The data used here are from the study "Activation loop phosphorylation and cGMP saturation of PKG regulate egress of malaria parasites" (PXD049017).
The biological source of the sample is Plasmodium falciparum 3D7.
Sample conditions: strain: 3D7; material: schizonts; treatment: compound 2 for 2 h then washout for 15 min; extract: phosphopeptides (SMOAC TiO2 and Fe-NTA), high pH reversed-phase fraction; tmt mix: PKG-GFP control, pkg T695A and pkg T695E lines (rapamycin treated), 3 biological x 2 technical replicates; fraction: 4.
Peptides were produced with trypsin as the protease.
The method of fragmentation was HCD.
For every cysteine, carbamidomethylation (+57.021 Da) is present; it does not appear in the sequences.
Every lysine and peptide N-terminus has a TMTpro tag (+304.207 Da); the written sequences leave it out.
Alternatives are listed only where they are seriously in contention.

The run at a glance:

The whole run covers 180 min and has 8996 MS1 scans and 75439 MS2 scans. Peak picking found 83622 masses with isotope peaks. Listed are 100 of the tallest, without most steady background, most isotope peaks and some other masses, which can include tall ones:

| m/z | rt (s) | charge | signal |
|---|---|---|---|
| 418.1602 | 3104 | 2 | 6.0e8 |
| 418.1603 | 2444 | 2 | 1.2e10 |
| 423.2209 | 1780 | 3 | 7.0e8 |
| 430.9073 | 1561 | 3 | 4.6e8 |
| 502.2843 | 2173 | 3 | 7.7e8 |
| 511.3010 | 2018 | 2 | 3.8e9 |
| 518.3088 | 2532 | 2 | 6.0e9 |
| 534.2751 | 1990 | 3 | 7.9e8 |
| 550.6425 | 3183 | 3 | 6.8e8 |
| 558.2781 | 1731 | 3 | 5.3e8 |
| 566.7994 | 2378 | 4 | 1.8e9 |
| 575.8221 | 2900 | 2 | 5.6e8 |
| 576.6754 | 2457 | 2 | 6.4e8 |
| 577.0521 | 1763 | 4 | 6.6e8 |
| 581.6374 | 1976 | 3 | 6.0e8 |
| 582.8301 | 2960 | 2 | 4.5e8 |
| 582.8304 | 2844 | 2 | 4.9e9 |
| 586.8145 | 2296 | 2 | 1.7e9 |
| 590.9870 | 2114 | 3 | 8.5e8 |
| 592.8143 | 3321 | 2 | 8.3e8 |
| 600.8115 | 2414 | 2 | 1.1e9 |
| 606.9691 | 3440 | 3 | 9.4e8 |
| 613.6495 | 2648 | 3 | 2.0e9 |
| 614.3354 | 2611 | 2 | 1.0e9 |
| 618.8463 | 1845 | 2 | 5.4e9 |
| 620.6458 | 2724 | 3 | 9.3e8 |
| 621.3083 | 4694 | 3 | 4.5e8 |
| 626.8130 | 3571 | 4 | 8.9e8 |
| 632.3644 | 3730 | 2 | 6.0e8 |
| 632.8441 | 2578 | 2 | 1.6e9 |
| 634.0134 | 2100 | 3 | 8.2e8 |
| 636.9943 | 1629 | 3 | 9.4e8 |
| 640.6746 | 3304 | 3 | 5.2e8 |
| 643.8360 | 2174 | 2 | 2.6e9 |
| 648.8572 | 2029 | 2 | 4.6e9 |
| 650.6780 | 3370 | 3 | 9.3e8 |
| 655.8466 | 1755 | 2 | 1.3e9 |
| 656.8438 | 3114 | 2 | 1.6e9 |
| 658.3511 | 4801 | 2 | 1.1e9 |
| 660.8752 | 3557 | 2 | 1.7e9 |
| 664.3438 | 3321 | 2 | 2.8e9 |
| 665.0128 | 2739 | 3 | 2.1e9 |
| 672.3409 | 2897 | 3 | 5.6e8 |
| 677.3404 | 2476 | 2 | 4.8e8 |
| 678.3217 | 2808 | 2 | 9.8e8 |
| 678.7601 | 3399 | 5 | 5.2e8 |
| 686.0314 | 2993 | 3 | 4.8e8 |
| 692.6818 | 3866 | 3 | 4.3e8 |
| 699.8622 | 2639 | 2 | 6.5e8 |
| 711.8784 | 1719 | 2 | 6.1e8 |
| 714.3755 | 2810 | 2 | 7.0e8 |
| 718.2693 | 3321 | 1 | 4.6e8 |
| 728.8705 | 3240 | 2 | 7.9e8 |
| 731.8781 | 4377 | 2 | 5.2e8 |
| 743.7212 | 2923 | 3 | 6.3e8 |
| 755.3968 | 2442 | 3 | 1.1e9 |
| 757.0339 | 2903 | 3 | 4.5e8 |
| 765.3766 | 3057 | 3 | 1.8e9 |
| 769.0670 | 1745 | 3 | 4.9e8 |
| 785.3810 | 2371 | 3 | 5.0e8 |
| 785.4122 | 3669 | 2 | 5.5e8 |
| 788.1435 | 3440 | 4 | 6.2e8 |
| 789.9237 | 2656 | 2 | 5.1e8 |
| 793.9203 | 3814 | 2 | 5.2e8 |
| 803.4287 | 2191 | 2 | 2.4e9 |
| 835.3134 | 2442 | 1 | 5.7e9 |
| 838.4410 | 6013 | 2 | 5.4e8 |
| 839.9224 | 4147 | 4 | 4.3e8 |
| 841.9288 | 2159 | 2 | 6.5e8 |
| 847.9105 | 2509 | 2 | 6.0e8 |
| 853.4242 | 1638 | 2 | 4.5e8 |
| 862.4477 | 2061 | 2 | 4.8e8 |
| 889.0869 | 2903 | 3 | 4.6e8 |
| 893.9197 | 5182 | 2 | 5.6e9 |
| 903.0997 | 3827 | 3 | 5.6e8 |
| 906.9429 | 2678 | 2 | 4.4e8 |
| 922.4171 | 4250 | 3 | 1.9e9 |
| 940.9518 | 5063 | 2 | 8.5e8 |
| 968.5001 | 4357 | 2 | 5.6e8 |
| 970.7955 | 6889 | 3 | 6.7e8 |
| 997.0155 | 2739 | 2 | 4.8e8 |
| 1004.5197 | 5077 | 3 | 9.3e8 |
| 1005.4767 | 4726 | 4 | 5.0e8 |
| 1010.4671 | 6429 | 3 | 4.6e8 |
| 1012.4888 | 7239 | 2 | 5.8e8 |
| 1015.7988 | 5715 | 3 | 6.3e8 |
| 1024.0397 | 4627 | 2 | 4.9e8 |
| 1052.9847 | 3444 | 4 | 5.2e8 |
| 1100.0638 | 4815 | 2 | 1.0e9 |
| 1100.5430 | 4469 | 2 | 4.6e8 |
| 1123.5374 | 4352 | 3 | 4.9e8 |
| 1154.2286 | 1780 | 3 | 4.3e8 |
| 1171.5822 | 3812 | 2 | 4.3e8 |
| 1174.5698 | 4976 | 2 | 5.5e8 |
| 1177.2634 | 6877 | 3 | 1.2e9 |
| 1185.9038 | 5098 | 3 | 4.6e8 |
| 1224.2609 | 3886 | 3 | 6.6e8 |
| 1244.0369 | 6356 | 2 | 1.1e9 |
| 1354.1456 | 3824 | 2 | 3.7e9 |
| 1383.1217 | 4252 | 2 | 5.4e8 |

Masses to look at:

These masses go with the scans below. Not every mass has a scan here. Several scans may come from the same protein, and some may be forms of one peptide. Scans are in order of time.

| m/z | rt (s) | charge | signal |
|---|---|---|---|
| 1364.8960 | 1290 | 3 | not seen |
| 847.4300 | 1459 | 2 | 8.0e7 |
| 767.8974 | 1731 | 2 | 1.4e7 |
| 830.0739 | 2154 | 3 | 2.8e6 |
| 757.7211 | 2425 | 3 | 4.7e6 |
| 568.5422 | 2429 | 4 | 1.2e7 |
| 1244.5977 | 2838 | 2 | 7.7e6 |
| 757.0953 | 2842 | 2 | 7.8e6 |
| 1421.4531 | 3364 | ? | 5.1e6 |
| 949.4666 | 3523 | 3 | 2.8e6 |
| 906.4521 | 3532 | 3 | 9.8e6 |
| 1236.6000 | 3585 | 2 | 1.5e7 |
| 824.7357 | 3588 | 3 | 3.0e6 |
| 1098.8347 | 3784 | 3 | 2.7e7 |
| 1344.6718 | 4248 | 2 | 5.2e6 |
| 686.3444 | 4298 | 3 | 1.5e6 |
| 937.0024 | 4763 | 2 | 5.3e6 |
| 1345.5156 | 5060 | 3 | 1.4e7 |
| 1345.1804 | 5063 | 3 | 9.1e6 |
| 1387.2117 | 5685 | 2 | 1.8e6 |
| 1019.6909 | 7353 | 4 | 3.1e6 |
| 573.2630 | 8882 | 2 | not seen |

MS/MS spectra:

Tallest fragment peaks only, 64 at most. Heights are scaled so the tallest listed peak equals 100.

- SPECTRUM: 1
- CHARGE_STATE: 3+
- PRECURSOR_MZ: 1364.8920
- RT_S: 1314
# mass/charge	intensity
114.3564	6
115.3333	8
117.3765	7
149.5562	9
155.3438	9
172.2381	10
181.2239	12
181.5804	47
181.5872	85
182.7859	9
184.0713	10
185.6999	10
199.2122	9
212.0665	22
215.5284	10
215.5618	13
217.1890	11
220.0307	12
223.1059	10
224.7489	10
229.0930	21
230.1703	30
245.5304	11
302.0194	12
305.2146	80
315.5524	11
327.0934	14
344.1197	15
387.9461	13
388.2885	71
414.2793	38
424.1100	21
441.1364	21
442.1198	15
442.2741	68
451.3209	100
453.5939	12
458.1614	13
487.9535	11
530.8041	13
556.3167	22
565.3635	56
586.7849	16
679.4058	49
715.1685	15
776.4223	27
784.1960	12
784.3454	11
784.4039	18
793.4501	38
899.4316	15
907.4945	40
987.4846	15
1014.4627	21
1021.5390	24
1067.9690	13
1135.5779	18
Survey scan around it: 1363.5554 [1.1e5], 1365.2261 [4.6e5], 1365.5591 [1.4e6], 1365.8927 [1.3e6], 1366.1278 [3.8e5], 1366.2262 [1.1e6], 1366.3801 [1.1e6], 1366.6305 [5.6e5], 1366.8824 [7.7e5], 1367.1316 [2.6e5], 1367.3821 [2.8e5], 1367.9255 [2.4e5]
Peak labels: no assignments
Putative peptide: unknown

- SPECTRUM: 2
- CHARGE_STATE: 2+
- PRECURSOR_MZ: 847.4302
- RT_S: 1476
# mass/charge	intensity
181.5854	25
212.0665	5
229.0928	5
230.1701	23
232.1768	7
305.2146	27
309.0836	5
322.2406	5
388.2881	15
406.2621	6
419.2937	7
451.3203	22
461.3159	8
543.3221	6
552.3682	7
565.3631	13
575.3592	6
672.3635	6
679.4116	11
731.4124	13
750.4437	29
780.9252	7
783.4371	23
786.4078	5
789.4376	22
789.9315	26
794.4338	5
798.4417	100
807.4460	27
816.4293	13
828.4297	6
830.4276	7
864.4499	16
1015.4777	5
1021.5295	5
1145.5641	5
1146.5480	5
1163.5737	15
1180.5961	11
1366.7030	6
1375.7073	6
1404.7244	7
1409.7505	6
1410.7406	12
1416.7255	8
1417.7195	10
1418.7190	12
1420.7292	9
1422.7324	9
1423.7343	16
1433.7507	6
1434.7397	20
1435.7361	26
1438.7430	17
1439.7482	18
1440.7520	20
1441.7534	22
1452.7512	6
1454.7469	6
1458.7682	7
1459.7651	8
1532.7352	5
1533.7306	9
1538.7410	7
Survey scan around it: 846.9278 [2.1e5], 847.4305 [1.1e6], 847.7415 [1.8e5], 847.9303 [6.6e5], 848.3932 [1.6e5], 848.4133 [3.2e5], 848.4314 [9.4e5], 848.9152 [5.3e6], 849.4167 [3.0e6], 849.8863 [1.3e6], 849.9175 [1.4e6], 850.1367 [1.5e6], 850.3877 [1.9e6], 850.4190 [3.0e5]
Peak labels: 451.32 y1 +K, 565.36 y2 +N, 750.44 y4 +GQ, 461.32 b1 +R, 575.36 b2 +N, 1021.53 y7-H3PO4, 731.41 b4-H3PO4, 1145.56 b8-H3PO4, 798.44 precursor-H3PO4^2, 305.21 cleaved tag
Putative peptide: RNSS(+79.97)DGQNK (0.65); alternatively RNS(+79.97)SDGQNK (0.30)
Likely also present: THENNDNNK (2+, m/z 847.44): 543.32 b2, 672.36 b3, 786.41 b4, 794.43 y4, 1015.48 b6

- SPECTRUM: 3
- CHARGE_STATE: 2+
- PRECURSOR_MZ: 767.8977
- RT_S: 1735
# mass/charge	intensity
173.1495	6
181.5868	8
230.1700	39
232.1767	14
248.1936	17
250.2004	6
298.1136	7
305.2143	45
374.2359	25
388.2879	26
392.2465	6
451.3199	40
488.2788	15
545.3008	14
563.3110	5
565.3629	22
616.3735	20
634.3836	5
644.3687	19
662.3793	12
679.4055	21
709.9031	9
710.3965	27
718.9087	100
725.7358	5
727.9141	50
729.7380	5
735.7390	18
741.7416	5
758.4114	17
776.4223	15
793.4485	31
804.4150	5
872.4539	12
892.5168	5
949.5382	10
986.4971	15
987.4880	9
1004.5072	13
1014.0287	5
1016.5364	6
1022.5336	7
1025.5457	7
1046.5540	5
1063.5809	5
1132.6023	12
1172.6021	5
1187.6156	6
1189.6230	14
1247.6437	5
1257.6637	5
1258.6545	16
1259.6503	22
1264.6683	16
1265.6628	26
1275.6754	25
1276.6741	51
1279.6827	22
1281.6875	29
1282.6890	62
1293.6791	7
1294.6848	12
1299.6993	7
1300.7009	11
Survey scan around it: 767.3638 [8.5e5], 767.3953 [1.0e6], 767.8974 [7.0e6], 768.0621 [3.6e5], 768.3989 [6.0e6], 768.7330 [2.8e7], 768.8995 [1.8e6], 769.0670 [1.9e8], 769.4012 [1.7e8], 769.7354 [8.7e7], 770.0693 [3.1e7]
Peak labels: 451.32 y1 +K, 565.36 y2 +N, 679.41 y3 +N, 793.45 y4 +N, 892.52 y5 +V, 949.54 y6 +G, 1063.58 y7 +N, 662.38 y3-NH3, 776.42 y4-NH3, 1046.55 y7-NH3, 488.28 b2-H3PO4, 545.30 b3-H3PO4, 644.37 b4-H3PO4, 758.41 b5-H3PO4, 872.45 b6-H3PO4, 986.50 b7-H3PO4, 718.91 precursor-H3PO4^2, 305.21 cleaved tag
Putative peptide: S(+79.97)NGVNNNK (0.99)

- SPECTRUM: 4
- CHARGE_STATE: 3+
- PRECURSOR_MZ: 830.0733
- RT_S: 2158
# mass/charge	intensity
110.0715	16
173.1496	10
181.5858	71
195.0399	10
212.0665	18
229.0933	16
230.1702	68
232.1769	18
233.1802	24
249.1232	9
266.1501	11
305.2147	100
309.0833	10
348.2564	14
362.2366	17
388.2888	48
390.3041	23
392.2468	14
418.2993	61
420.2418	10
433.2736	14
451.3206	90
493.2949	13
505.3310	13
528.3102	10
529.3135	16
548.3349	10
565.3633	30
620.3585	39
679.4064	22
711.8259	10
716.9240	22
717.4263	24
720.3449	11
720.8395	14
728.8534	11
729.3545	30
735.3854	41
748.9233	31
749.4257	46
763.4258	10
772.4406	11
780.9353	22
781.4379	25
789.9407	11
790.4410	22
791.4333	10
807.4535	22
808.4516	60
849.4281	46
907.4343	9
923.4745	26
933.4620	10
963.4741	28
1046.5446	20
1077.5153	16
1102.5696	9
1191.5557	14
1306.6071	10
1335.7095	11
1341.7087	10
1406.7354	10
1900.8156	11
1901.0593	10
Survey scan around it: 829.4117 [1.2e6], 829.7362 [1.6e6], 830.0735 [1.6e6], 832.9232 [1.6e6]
Peak labels: 451.32 y1 +K, 565.36 y2 +N, 679.41 y3 +N, 808.45 y4 +E, 923.47 y5 +D, 418.30 b1 +L, 505.33 b2 +S, 620.36 b3 +D, 735.39 b4 +D, 849.43 b5 +N, 963.47 b6 +N, 1077.52 b7 +N, 1191.56 b8 +N, 548.33 y2-NH3, 790.44 y4-H2O, 390.30 a1, 305.21 cleaved tag
Putative peptide: LSDDNNNNNM(+15.99)IDENNK (0.90)

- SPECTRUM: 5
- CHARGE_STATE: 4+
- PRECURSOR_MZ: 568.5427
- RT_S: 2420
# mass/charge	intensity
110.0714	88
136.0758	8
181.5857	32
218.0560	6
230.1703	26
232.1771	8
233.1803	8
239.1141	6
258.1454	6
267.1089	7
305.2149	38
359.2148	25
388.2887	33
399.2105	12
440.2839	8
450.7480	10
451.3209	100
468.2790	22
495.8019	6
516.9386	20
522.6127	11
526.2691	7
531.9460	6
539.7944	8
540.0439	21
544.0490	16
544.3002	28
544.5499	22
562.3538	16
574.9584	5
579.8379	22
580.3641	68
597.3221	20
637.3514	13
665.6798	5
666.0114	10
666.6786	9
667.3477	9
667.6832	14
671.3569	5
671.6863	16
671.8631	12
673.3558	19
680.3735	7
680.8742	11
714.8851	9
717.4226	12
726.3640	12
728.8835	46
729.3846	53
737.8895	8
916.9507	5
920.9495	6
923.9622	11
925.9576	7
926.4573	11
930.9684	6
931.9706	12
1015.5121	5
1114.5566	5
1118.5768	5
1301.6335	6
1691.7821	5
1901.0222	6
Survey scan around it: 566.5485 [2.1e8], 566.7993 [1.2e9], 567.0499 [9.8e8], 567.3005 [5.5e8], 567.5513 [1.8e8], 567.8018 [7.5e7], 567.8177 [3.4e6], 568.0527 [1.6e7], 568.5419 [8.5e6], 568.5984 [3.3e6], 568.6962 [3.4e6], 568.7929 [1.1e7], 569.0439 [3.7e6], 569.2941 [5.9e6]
Peak labels: 451.32 y1 +K, 580.36 y2 +E, 717.42 y3 +H, 359.21 y3^2, 468.28 b1 +Y, 597.32 b2 +E, 726.36 b3 +E, 579.84 b4^2 +K, 637.35 b5^2 +D, 1691.78 b8 +S(+79.97)NH, 562.35 y2-H2O, 450.75 y5-H3PO4^2, 1015.51 y6-H3PO4, 671.86 b6-H3PO4^2, 728.88 b7-H3PO4^2, 440.28 a1, 544.05 precursor-H3PO4^4, 239.11 internal-HE-CO, 267.11 internal-HE, 110.07 immonium H, 136.08 immonium Y, 305.21 cleaved tag, 544.30 precursor-H3PO4^4 13C, 544.55 precursor-H3PO4^4 13C2, 729.38 b7-H3PO4^2 13C
Putative peptide: YEEKDS(+79.97)NHEK (0.99)

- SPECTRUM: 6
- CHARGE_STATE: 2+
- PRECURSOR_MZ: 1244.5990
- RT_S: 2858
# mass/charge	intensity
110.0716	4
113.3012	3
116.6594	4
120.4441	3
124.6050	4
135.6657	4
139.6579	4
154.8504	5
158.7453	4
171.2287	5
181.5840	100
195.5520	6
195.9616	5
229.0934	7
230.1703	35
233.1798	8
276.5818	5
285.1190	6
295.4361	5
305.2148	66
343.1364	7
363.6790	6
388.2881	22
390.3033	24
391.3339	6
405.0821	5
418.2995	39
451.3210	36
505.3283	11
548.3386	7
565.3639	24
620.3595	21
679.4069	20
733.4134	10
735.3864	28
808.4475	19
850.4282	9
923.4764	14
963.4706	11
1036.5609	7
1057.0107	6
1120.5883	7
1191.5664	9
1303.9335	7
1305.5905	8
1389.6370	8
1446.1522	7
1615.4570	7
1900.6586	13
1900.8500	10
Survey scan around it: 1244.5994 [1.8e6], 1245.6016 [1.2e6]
Same neutral mass as scan 4, at another charge, but 12 min later. Recurring here: scan 4's b4, b6, b8, y1, y2, y3, y4 and y5.
Peak labels: 451.32 y1 +K, 565.36 y2 +N, 679.41 y3 +N, 808.45 y4 +E, 923.48 y5 +D, 1036.56 y6 +I, 418.30 b1 +L, 505.33 b2 +S, 620.36 b3 +D, 735.39 b4 +D, 963.47 b6 +NN, 1191.57 b8 +NN, 1305.59 b9 +N, 548.34 y2-NH3, 390.30 a1, 229.09 internal-NN, 343.14 internal-NNN, 305.21 cleaved tag
Putative peptide: LSDDNNNNNM(+15.99)IDENNK (0.99)

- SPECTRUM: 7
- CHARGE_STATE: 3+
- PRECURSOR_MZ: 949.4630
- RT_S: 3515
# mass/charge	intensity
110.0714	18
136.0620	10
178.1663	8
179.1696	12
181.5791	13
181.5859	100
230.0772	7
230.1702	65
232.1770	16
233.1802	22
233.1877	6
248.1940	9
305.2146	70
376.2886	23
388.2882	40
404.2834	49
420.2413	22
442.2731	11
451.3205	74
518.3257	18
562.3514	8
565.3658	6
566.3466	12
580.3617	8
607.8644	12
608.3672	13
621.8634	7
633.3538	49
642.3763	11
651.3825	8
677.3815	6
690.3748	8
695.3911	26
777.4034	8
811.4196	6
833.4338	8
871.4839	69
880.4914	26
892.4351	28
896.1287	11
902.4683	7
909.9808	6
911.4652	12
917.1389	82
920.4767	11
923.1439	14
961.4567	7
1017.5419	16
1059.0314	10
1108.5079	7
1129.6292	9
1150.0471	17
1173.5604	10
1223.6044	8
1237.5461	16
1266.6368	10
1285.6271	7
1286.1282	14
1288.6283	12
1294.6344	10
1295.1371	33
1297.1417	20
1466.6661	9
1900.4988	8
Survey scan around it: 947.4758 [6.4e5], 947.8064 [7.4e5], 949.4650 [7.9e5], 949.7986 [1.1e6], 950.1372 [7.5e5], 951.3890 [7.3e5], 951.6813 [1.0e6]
Peak labels: 451.32 y1 +K, 566.35 y2 +D, 695.39 y3 +E, 607.86 y5^2 +SK, 404.28 b1 +V, 518.33 b2 +N, 633.35 b3 +D, 690.37 b4 +G, 777.40 b5 +S, 892.44 b6 +D, 1108.51 b8 +SE, 1237.55 b9 +E, 677.38 y3-H2O, 642.38 y6-H3PO4^2, 961.46 b7-H2O, 376.29 a1, 305.21 cleaved tag, 608.37 y5^2 13C
Putative peptide: VNDGSDSEELDS(+79.97)SKEDK (0.90); alternatively VNDGSDSEELDSS(+79.97)KEDK (0.05)

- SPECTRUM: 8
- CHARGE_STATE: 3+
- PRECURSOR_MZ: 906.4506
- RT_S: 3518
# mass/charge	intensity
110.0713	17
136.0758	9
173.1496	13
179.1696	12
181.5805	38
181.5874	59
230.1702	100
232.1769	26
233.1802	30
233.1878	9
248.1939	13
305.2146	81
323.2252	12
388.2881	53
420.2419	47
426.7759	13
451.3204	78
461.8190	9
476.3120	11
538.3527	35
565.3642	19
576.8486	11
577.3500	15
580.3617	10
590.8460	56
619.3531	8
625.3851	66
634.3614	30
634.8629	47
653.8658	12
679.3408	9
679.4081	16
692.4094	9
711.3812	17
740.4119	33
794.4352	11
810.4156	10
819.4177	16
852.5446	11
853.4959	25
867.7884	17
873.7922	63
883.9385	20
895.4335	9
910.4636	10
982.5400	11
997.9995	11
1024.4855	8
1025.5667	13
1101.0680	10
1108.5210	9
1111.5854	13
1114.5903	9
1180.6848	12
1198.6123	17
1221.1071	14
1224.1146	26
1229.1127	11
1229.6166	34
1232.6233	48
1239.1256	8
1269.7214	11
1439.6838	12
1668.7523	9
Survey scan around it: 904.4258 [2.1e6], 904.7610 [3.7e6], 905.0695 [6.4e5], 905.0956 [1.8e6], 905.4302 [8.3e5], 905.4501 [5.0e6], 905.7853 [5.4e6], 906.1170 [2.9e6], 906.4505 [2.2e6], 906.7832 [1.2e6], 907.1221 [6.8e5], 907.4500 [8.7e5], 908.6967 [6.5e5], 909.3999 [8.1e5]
Peak labels: 451.32 y1 +K, 538.35 y2 +S, 625.39 y3 +S, 740.41 y4 +D, 853.50 y5 +L, 982.54 y6 +E, 1111.59 y7 +E, 1198.61 y8 +S, 420.24 b1 +D, 852.54 b2 +K, 426.78 b2^2, 476.31 b3^2 +V, 1180.68 b5 +ND, 590.85 b5^2, 619.35 b6^2 +G, 1439.68 y11-H3PO4, 1668.75 y13-H3PO4, 653.87 b7-H3PO4^2, 711.38 b8-H3PO4^2, 819.42 b10-H3PO4^2, 883.94 b11-H3PO4^2, 998.00 b13-H3PO4^2, 873.79 precursor-H3PO4^3, 305.21 cleaved tag
Putative peptide: DKVNDGS(+79.97)DSEELDSSK (0.99)

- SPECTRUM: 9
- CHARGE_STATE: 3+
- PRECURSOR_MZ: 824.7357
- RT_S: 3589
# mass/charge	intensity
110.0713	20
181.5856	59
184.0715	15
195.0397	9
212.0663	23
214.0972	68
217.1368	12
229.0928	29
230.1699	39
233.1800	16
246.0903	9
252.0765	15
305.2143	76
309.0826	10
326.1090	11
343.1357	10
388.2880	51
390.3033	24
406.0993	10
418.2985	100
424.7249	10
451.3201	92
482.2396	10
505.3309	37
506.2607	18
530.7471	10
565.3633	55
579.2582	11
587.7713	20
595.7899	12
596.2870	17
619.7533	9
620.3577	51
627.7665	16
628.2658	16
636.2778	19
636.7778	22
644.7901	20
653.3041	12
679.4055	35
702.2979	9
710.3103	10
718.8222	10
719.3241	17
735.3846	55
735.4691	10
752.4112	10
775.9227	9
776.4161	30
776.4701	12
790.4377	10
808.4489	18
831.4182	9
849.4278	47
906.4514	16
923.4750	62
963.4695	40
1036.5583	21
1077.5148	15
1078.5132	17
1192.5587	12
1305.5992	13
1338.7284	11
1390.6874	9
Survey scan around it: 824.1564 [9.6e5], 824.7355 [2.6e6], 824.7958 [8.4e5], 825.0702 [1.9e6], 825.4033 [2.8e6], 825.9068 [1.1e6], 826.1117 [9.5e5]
Relative to scan 6, this peptide measures about 16.00 Da lighter. Shared peaks include scan 6's b6, b9, y1, y2, y3, y4, y5 and y6.
Peak labels: 451.32 y1 +K, 565.36 y2 +N, 679.41 y3 +N, 808.45 y4 +E, 923.48 y5 +D, 1036.56 y6 +I, 418.30 b1 +L, 505.33 b2 +S, 620.36 b3 +D, 735.38 b4 +D, 849.43 b5 +N, 963.47 b6 +N, 1077.51 b7 +N, 1305.60 b9 +NN, 790.44 y4-H2O, 906.45 y5-NH3, 831.42 b5-H2O, 390.30 a1, 229.09 internal-NN, 246.09 internal-NM, 343.14 internal-NNN, 305.21 cleaved tag, 1078.51 b7 13C
Putative peptide: LSDDNNNNNMIDENNK (0.99)

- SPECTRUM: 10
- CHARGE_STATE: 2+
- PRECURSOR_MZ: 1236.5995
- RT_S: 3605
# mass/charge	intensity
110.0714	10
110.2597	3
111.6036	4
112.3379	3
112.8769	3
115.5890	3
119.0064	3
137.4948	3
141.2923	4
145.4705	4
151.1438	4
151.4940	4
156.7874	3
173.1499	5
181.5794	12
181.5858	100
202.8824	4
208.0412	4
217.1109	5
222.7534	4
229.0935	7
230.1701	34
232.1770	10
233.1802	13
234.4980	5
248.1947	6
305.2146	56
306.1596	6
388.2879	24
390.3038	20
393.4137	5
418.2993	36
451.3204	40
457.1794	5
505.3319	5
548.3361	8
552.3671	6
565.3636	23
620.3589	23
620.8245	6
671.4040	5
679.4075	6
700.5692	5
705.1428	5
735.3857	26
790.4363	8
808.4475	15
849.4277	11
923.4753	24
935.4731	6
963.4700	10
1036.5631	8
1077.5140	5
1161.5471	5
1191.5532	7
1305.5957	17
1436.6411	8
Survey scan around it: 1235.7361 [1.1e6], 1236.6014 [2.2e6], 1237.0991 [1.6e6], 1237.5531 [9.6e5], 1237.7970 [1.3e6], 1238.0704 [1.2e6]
The same neutral mass as scan 9, in a different charge state and at about the same time. Shared peaks include that scan's b7, b9, y1, y2, y3, y4, y5 and y6.
Peak labels: 451.32 y1 +K, 565.36 y2 +N, 679.41 y3 +N, 808.45 y4 +E, 923.48 y5 +D, 1036.56 y6 +I, 418.30 b1 +L, 505.33 b2 +S, 620.36 b3 +D, 735.39 b4 +D, 849.43 b5 +N, 963.47 b6 +N, 1077.51 b7 +N, 1191.55 b8 +N, 1305.60 b9 +N, 1436.64 b10 +M, 548.34 y2-NH3, 790.44 y4-H2O, 390.30 a1, 935.47 a6, 229.09 internal-NN, 457.18 internal-NNNN, 305.21 cleaved tag
Putative peptide: LSDDNNNNNMIDENNK (0.99)

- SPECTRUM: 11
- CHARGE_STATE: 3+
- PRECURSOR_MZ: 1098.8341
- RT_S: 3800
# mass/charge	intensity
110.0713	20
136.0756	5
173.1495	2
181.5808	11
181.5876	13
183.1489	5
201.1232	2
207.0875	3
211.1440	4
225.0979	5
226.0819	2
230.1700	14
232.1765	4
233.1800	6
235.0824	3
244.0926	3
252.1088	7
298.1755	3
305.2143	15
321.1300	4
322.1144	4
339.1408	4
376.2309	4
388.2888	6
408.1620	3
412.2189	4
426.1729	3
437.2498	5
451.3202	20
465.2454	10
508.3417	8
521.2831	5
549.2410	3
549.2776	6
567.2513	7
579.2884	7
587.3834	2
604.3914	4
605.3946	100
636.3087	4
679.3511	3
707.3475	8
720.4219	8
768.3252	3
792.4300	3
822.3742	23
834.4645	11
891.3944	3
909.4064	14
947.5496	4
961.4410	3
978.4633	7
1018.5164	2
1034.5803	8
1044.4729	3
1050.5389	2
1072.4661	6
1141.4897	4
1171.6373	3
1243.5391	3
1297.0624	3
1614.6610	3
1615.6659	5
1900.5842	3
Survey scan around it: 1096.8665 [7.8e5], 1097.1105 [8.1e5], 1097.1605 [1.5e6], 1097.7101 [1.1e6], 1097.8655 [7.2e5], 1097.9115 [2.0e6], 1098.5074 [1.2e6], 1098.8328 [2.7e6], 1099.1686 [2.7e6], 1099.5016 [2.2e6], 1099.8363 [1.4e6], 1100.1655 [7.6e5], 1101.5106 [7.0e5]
Peak labels: 451.32 y1 +K, 508.34 y2 +G, 605.39 y3 +P, 720.42 y4 +D, 834.46 y5 +N, 947.55 y6 +I, 1034.58 y7 +S, 1171.64 y8 +H, 465.25 b1 +C, 579.29 b2 +N, 707.35 b3 +Q, 822.37 b4 +D, 909.41 b5 +S, 1072.47 b6 +Y, 587.38 y3-H2O, 891.39 b5-H2O, 1141.49 b7-H3PO4, 1614.66 b11-H3PO4, 437.25 a1, 679.35 a3, 1044.47 a6, 183.15 internal-PL-CO, 201.12 internal-LS, 207.09 internal-HS-H2O, 211.14 internal-PL, 225.10 internal-HS, 244.09 internal-QD, 252.11 internal-NH, 298.18 internal-PLS, 321.13 internal-SNH-H2O, 339.14 internal-SNH, 412.22 internal-PLSN, 426.17 internal-SNHS, 549.28 internal-PLSNH, 636.31 internal-PLSNHS, 110.07 immonium H, 136.08 immonium Y, 305.21 cleaved tag, 1615.67 b11-H3PO4 13C
Putative peptide: CNQDSYS(+79.97)TNEEPLSNHSINDPGK (0.75); alternatively CNQDSYSTNEEPLS(+79.97)NHSINDPGK (0.15); alternatively CNQDSYST(+79.97)NEEPLSNHSINDPGK (0.10)

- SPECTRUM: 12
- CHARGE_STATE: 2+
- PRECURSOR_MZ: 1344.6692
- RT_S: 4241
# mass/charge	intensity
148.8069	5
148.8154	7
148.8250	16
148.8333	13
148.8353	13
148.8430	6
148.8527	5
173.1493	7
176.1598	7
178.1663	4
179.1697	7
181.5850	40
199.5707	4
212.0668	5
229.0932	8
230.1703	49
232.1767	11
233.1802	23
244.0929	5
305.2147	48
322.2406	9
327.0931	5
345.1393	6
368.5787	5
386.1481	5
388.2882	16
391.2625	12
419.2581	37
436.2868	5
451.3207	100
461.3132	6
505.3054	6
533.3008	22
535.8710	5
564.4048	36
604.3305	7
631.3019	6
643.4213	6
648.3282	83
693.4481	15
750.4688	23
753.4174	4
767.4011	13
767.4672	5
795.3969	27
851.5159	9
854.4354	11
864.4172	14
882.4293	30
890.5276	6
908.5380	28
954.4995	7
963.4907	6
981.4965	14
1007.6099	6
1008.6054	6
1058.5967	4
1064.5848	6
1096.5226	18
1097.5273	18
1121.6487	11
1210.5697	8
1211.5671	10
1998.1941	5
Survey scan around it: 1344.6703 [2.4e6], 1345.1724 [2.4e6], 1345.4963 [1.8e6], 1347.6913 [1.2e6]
Peak labels: 451.32 y1 +K, 564.40 y2 +I, 693.45 y3 +E, 750.47 y4 +G, 851.52 y5 +T, 908.54 y6 +G, 1007.61 y7 +V, 1121.65 y8 +N, 854.44 y13^2, 419.26 b1 +N, 533.30 b2 +N, 648.33 b3 +D, 795.40 b4 +F, 882.43 b5 +S, 981.50 b6 +V, 1096.52 b7 +D, 1210.57 b8 +N, 890.53 y6-H2O, 631.30 b3-NH3, 864.42 b5-H2O, 963.49 b6-H2O, 391.26 a1, 505.31 a2, 767.40 a4, 229.09 internal-NN, 244.09 internal-NE, 345.14 internal-GTGE, 305.21 cleaved tag, 1008.61 y7 13C, 1097.53 b7 13C, 1211.57 b8 13C
Putative peptide: NNDFSVDNNNENVGTGEIK (0.99)

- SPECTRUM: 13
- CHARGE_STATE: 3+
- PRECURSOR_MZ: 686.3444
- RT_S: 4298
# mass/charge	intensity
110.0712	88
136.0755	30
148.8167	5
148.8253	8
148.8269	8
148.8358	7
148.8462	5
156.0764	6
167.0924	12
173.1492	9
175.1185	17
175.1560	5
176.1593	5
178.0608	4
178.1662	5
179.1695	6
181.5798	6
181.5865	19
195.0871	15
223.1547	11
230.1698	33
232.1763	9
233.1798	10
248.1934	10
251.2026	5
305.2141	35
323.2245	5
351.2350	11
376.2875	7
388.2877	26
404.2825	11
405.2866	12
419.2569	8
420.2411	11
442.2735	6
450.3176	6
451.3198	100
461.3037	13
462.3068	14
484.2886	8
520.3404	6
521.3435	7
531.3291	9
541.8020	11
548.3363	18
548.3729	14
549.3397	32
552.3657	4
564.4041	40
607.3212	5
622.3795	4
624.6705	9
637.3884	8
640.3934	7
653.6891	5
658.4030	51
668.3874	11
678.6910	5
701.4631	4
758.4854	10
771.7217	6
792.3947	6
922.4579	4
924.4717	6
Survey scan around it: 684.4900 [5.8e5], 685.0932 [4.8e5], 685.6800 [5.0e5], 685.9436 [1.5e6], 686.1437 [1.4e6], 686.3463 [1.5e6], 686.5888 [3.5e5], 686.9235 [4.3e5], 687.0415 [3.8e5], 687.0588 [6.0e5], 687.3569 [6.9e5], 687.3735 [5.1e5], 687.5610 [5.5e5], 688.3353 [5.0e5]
Peak labels: no assignments
Putative peptide: no reliable match

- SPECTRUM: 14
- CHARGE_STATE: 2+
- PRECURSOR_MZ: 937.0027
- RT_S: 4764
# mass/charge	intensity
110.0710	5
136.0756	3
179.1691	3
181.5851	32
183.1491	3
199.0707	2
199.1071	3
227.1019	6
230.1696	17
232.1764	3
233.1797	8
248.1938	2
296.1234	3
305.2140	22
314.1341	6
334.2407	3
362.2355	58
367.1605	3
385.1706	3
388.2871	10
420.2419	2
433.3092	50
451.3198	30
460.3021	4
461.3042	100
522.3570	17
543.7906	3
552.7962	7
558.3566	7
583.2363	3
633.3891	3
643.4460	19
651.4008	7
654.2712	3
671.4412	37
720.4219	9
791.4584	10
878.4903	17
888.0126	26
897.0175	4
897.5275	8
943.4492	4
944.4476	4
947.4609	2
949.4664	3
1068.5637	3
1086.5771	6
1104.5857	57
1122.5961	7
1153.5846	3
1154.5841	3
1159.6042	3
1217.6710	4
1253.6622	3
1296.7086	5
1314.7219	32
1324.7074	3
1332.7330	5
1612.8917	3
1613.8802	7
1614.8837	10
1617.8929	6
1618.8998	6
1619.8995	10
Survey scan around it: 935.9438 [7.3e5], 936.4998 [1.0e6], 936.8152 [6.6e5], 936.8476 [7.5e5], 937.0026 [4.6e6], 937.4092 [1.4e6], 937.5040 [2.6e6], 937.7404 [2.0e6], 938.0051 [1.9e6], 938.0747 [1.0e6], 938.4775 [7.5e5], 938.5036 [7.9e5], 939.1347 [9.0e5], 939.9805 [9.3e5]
Peak labels: 451.32 y1 +K, 522.36 y2 +A, 651.40 y3 +E, 362.24 b1 +G, 461.30 b2 +V, 558.36 b3 +P, 671.44 b4 +L, 633.39 y3-H2O, 720.42 y4-H3PO4, 791.46 y5-H3PO4, 878.49 y6-H3PO4, 1104.59 y8-H3PO4, 552.80 y8-H3PO4^2, 1217.67 y9-H3PO4, 1314.72 y10-H3PO4, 1253.66 b10-H3PO4, 1324.71 b11-H3PO4, 334.24 a1, 433.31 a2, 643.45 a4, 888.01 precursor-H3PO4^2, 199.11 internal-PE-CO, 227.10 internal-PE, 296.12 internal-PES-H2O, 314.13 internal-PES, 385.17 internal-PESA, 305.21 cleaved tag
Putative peptide: GVPLPESAS(+79.97)EAK (0.95)

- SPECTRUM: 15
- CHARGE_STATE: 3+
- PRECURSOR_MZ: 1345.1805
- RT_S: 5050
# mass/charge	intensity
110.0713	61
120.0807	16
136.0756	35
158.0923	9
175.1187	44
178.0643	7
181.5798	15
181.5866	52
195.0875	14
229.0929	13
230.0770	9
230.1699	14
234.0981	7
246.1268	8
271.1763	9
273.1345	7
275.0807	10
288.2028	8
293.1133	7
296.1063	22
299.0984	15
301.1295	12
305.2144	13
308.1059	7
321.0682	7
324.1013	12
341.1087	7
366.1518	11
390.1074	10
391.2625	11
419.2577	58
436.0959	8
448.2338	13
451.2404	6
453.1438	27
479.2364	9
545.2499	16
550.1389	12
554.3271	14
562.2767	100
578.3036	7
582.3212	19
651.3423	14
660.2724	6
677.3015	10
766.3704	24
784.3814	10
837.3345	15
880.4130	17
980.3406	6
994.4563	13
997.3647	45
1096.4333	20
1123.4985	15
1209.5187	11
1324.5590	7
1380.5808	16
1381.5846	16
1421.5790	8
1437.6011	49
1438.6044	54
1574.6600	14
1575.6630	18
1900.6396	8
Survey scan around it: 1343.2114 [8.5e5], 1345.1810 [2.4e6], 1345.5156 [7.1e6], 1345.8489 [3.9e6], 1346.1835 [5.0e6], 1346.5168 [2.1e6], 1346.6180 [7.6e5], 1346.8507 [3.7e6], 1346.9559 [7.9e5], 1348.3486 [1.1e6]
Peak labels: 175.12 y1 +R, 288.20 y2 +I, 448.23 y3 +C, 562.28 y4 +N, 677.30 y5 +D, 837.33 y6 +C, 997.36 y7 +C, 1096.43 y8 +V, 1209.52 y9 +L, 1380.58 y11 +GN, 1437.60 y12 +G, 1574.66 y13 +H, 419.26 b1 +N, 582.32 b2 +Y, 158.09 y1-NH3, 271.18 y2-NH3, 545.25 y4-NH3, 660.27 y5-NH3, 980.34 y7-NH3, 651.34 b3-H3PO4, 766.37 b4-H3PO4, 880.41 b5-H3PO4, 994.46 b6-H3PO4, 1123.50 b7-H3PO4, 391.26 a1, 554.33 a2, 195.09 internal-HG, 229.09 internal-NN, 230.08 internal-DN, 273.13 internal-YH-CO, 275.08 internal-NC, 293.11 internal-YE, 296.11 internal-CY-CO, 301.13 internal-YH, 308.11 internal-FC, 321.07 internal-CC, 324.10 internal-CY, 366.15 internal-HGGN, 390.11 internal-CDN, 436.10 internal-CCD, 453.14 internal-CYE, 550.14 internal-CCDN, 110.07 immonium H, 120.08 immonium F, 136.08 immonium Y, 305.21 cleaved tag, 1381.58 y11 13C, 1438.60 y12 13C, 1575.66 y13 13C
Putative peptide: NYS(+79.97)DNNENDSFCYECYHGGNLVCCDNCIR (0.99)

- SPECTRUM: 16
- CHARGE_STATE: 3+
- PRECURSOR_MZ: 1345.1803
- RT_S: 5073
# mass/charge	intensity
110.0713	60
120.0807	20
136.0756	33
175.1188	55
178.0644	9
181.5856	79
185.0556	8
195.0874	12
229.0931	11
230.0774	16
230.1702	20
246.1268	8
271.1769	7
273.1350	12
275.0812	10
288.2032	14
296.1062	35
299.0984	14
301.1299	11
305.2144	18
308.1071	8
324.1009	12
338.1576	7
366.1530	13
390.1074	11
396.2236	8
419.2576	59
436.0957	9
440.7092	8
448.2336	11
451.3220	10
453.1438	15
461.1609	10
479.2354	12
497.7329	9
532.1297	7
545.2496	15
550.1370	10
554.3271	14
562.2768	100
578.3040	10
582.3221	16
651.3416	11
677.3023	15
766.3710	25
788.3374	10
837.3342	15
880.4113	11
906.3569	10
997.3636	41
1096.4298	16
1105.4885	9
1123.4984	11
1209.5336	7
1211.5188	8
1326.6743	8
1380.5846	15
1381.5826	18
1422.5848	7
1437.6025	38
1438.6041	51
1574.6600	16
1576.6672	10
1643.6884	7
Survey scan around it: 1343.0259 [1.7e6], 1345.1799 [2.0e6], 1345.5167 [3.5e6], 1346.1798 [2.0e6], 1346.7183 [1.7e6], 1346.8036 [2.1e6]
The same precursor as scan 15 and at about the same time. Shared peaks include scan 15's y4, y5, y6, y7, y8, y11, y12 and y13.
Peak labels: 175.12 y1 +R, 288.20 y2 +I, 448.23 y3 +C, 562.28 y4 +N, 677.30 y5 +D, 837.33 y6 +C, 997.36 y7 +C, 1096.43 y8 +V, 1380.58 y11 +GNL, 1437.60 y12 +G, 1574.66 y13 +H, 419.26 b1 +N, 582.32 b2 +Y, 271.18 y2-NH3, 545.25 y4-NH3, 651.34 b3-H3PO4, 766.37 b4-H3PO4, 880.41 b5-H3PO4, 1123.50 b7-H3PO4, 554.33 a2, 195.09 internal-HG, 229.09 internal-NN, 230.08 internal-DN, 273.14 internal-YH-CO, 275.08 internal-NC, 296.11 internal-CY-CO, 301.13 internal-YH, 308.11 internal-FC, 324.10 internal-CY, 366.15 internal-HGGN, 390.11 internal-CDN, 436.10 internal-CCD, 453.14 internal-CYE, 461.16 internal-CYH, 550.14 internal-CCDN, 110.07 immonium H, 120.08 immonium F, 136.08 immonium Y, 305.21 cleaved tag, 1381.58 y11 13C, 1438.60 y12 13C
Putative peptide: NYS(+79.97)DNNENDSFCYECYHGGNLVCCDNCIR (0.99)

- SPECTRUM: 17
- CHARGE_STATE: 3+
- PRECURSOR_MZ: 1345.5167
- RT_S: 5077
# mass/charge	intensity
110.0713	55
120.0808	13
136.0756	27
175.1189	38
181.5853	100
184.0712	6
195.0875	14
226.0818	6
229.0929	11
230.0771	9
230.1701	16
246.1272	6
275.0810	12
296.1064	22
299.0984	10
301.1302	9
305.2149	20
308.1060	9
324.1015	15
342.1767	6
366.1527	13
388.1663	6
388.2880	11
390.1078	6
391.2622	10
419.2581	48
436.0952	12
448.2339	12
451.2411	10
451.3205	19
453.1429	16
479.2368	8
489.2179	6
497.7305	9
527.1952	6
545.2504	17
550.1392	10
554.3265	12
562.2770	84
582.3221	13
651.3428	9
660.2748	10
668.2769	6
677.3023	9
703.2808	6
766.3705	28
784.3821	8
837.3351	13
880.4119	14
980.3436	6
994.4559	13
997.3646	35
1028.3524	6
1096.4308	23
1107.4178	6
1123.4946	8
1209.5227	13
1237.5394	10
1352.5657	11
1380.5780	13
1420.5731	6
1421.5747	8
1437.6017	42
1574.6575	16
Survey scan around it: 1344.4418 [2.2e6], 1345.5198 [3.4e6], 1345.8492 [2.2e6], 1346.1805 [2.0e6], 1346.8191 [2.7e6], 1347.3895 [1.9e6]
Peak labels: 175.12 y1 +R, 448.23 y3 +CI, 562.28 y4 +N, 677.30 y5 +D, 837.34 y6 +C, 997.36 y7 +C, 1096.43 y8 +V, 1209.52 y9 +L, 1380.58 y11 +GN, 1437.60 y12 +G, 1574.66 y13 +H, 419.26 b1 +N, 582.32 b2 +Y, 545.25 y4-NH3, 660.27 y5-NH3, 980.34 y7-NH3, 1420.57 y12-NH3, 651.34 b3-H3PO4, 766.37 b4-H3PO4, 880.41 b5-H3PO4, 994.46 b6-H3PO4, 1123.49 b7-H3PO4, 1237.54 b8-H3PO4, 1352.57 b9-H3PO4, 391.26 a1, 554.33 a2, 195.09 internal-HG, 229.09 internal-NN, 230.08 internal-DN, 275.08 internal-NC, 296.11 internal-CY-CO, 301.13 internal-YH, 308.11 internal-FC, 324.10 internal-CY, 342.18 internal-GGNL, 366.15 internal-HGGN, 388.17 internal-NCI, 390.11 internal-CDN, 436.10 internal-CCD, 453.14 internal-CYE, 550.14 internal-CCDN, 110.07 immonium H, 120.08 immonium F, 136.08 immonium Y, 305.21 cleaved tag, 1421.57 y12-NH3 13C
Putative peptide: NYS(+79.97)DNNENDSFCYECYHGGNLVCCDNCIR picked at isotope +1 (0.99)

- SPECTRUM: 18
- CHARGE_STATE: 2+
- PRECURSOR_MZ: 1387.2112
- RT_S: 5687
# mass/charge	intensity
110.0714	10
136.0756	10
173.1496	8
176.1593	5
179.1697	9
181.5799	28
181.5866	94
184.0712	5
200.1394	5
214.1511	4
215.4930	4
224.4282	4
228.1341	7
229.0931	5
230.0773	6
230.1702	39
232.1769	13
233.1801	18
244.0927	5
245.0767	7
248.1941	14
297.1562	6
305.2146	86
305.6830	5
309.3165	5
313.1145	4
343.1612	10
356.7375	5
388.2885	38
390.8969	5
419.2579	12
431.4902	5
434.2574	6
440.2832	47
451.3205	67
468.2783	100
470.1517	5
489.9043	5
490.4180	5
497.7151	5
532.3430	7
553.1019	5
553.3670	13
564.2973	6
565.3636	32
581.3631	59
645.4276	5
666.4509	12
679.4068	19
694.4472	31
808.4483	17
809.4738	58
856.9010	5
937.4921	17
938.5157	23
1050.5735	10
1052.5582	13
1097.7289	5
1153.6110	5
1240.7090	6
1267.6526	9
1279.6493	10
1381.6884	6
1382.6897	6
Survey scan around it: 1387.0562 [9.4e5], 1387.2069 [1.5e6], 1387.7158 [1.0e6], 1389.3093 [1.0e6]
Peak labels: 451.32 y1 +K, 565.36 y2 +N, 679.41 y3 +N, 808.45 y4 +E, 937.49 y5 +E, 1050.57 y6 +I, 1279.65 y8 +ND, 468.28 b1 +Y, 581.36 b2 +L, 694.45 b3 +L, 809.47 b4 +D, 938.52 b5 +E, 1052.56 b6 +N, 1153.61 b7 +T, 1267.65 b8 +N, 1381.69 b9 +N, 440.28 a1, 553.37 a2, 666.45 a3, 200.14 internal-NI-CO, 228.13 internal-NI, 229.09 internal-NN, 230.08 internal-ND, 244.09 internal-EN, 245.08 internal-DE, 343.16 internal-IND, 136.08 immonium Y, 305.21 cleaved tag, 1382.69 b9 13C
Putative peptide: YLLDENTNNINDIEENNK (0.99)

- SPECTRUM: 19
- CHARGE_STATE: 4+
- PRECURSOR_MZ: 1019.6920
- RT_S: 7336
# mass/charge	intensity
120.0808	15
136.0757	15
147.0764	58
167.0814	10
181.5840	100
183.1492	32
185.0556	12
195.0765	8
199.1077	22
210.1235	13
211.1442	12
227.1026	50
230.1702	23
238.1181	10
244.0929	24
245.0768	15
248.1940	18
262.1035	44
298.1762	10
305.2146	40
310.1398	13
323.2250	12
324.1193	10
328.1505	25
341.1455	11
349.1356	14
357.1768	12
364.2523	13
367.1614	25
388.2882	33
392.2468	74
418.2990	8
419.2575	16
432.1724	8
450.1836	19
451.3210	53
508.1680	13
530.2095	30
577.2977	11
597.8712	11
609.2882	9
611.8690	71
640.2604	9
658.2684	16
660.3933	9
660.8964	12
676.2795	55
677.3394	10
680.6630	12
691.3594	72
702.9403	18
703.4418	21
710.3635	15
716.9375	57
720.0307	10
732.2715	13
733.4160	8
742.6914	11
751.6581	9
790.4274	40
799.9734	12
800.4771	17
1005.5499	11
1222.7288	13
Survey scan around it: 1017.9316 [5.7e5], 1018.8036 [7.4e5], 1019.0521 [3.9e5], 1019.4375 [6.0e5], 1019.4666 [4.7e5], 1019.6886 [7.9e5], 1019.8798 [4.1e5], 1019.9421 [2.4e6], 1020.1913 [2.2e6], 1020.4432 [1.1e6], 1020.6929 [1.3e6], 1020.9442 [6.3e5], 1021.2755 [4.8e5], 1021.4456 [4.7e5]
Peak labels: no assignments
Putative peptide: no peptide assigned

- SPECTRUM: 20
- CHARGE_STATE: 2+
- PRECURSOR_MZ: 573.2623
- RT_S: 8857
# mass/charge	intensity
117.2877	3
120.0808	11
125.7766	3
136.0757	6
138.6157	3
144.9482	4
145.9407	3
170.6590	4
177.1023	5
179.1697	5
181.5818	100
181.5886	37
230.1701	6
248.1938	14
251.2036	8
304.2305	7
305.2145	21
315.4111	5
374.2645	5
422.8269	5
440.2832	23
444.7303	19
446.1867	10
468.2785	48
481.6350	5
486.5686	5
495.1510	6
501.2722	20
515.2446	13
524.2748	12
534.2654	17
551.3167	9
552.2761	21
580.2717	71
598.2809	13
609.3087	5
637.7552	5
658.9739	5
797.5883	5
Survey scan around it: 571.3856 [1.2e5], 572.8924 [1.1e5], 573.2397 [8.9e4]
Peak labels: no assignments
Putative peptide: no peptide assigned

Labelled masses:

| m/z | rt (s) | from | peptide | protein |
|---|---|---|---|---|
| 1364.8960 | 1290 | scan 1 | unknown | - |
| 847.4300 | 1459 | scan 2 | RNSS(+79.97)DGQNK (site uncertain) | AP2 domain transcription factor AP2-L, putative (Q8IBF6) |
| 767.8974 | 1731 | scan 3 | S(+79.97)NGVNNNK | EELM2 domain-containing protein, putative (Q8IHU7) |
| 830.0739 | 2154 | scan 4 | LSDDNNNNNM(+15.99)IDENNK | Myosin-specific chaperone UNC, putative (Q8ILP8) |
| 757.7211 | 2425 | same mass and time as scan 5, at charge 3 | YEEKDS(+79.97)NHEK | AP2 domain transcription factor AP2-L, putative (Q8IBF6) |
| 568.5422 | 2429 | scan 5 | YEEKDS(+79.97)NHEK | AP2 domain transcription factor AP2-L, putative (Q8IBF6) |
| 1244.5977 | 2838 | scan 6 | LSDDNNNNNM(+15.99)IDENNK | Myosin-specific chaperone UNC, putative (Q8ILP8) |
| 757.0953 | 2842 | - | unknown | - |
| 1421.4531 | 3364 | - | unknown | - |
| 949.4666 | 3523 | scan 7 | VNDGSDSEELDS(+79.97)SKEDK (site uncertain) | Early transcribed membrane protein 10.3 (Q8IJM9) |
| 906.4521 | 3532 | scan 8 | DKVNDGS(+79.97)DSEELDSSK | Early transcribed membrane protein 10.3 (Q8IJM9) |
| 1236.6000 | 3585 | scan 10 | LSDDNNNNNMIDENNK | Myosin-specific chaperone UNC, putative (Q8ILP8) |
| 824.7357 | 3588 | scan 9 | LSDDNNNNNMIDENNK | Myosin-specific chaperone UNC, putative (Q8ILP8) |
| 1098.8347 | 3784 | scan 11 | CNQDSYS(+79.97)TNEEPLSNHSINDPGK (site uncertain) | AP2 domain transcription factor AP2-L, putative (Q8IBF6) |
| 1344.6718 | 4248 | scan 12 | NNDFSVDNNNENVGTGEIK | AP2 domain transcription factor AP2-L, putative (Q8IBF6) |
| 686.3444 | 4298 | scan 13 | unknown | - |
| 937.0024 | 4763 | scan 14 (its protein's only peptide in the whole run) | GVPLPESAS(+79.97)EAK | TMEM205-like domain-containing protein (Q8I546) (rests on one peptide) |
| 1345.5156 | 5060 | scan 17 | NYS(+79.97)DNNENDSFCYECYHGGNLVCCDNCIR picked at isotope +1 | EELM2 domain-containing protein, putative (Q8IHU7) |
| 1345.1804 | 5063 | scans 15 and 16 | NYS(+79.97)DNNENDSFCYECYHGGNLVCCDNCIR | EELM2 domain-containing protein, putative (Q8IHU7) |
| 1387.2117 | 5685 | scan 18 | YLLDENTNNINDIEENNK | Myosin-specific chaperone UNC, putative (Q8ILP8) |
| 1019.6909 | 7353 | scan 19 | unknown | - |
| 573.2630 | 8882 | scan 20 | unknown | - |

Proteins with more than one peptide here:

- Scans 2, 5, 11 and 12: 4 peptides of AP2 domain transcription factor AP2-L, putative (PF3D7_0730300, Q8IBF6). These scans cover residues 726-735, 885-907, 945-953 and 1204-1222 of its 1331 residues.
- Scans 3, 15, 16 and 17: 2 peptides of EELM2 domain-containing protein, putative (PF3D7_1141800, Q8IHU7). These scans cover residues 30-37 and 64-92 of its 394 residues.
- Scans 4, 6, 9, 10 and 18: 2 peptides of Myosin-specific chaperone UNC, putative (PF3D7_1420200, Q8ILP8). These scans cover residues 76-91 and 218-235 of its 1245 residues.
- Scans 7 and 8: 2 peptides of Early transcribed membrane protein 10.3 (PF3D7_1016900, Q8IJM9). These scans cover residues 86-104 of its 108 residues.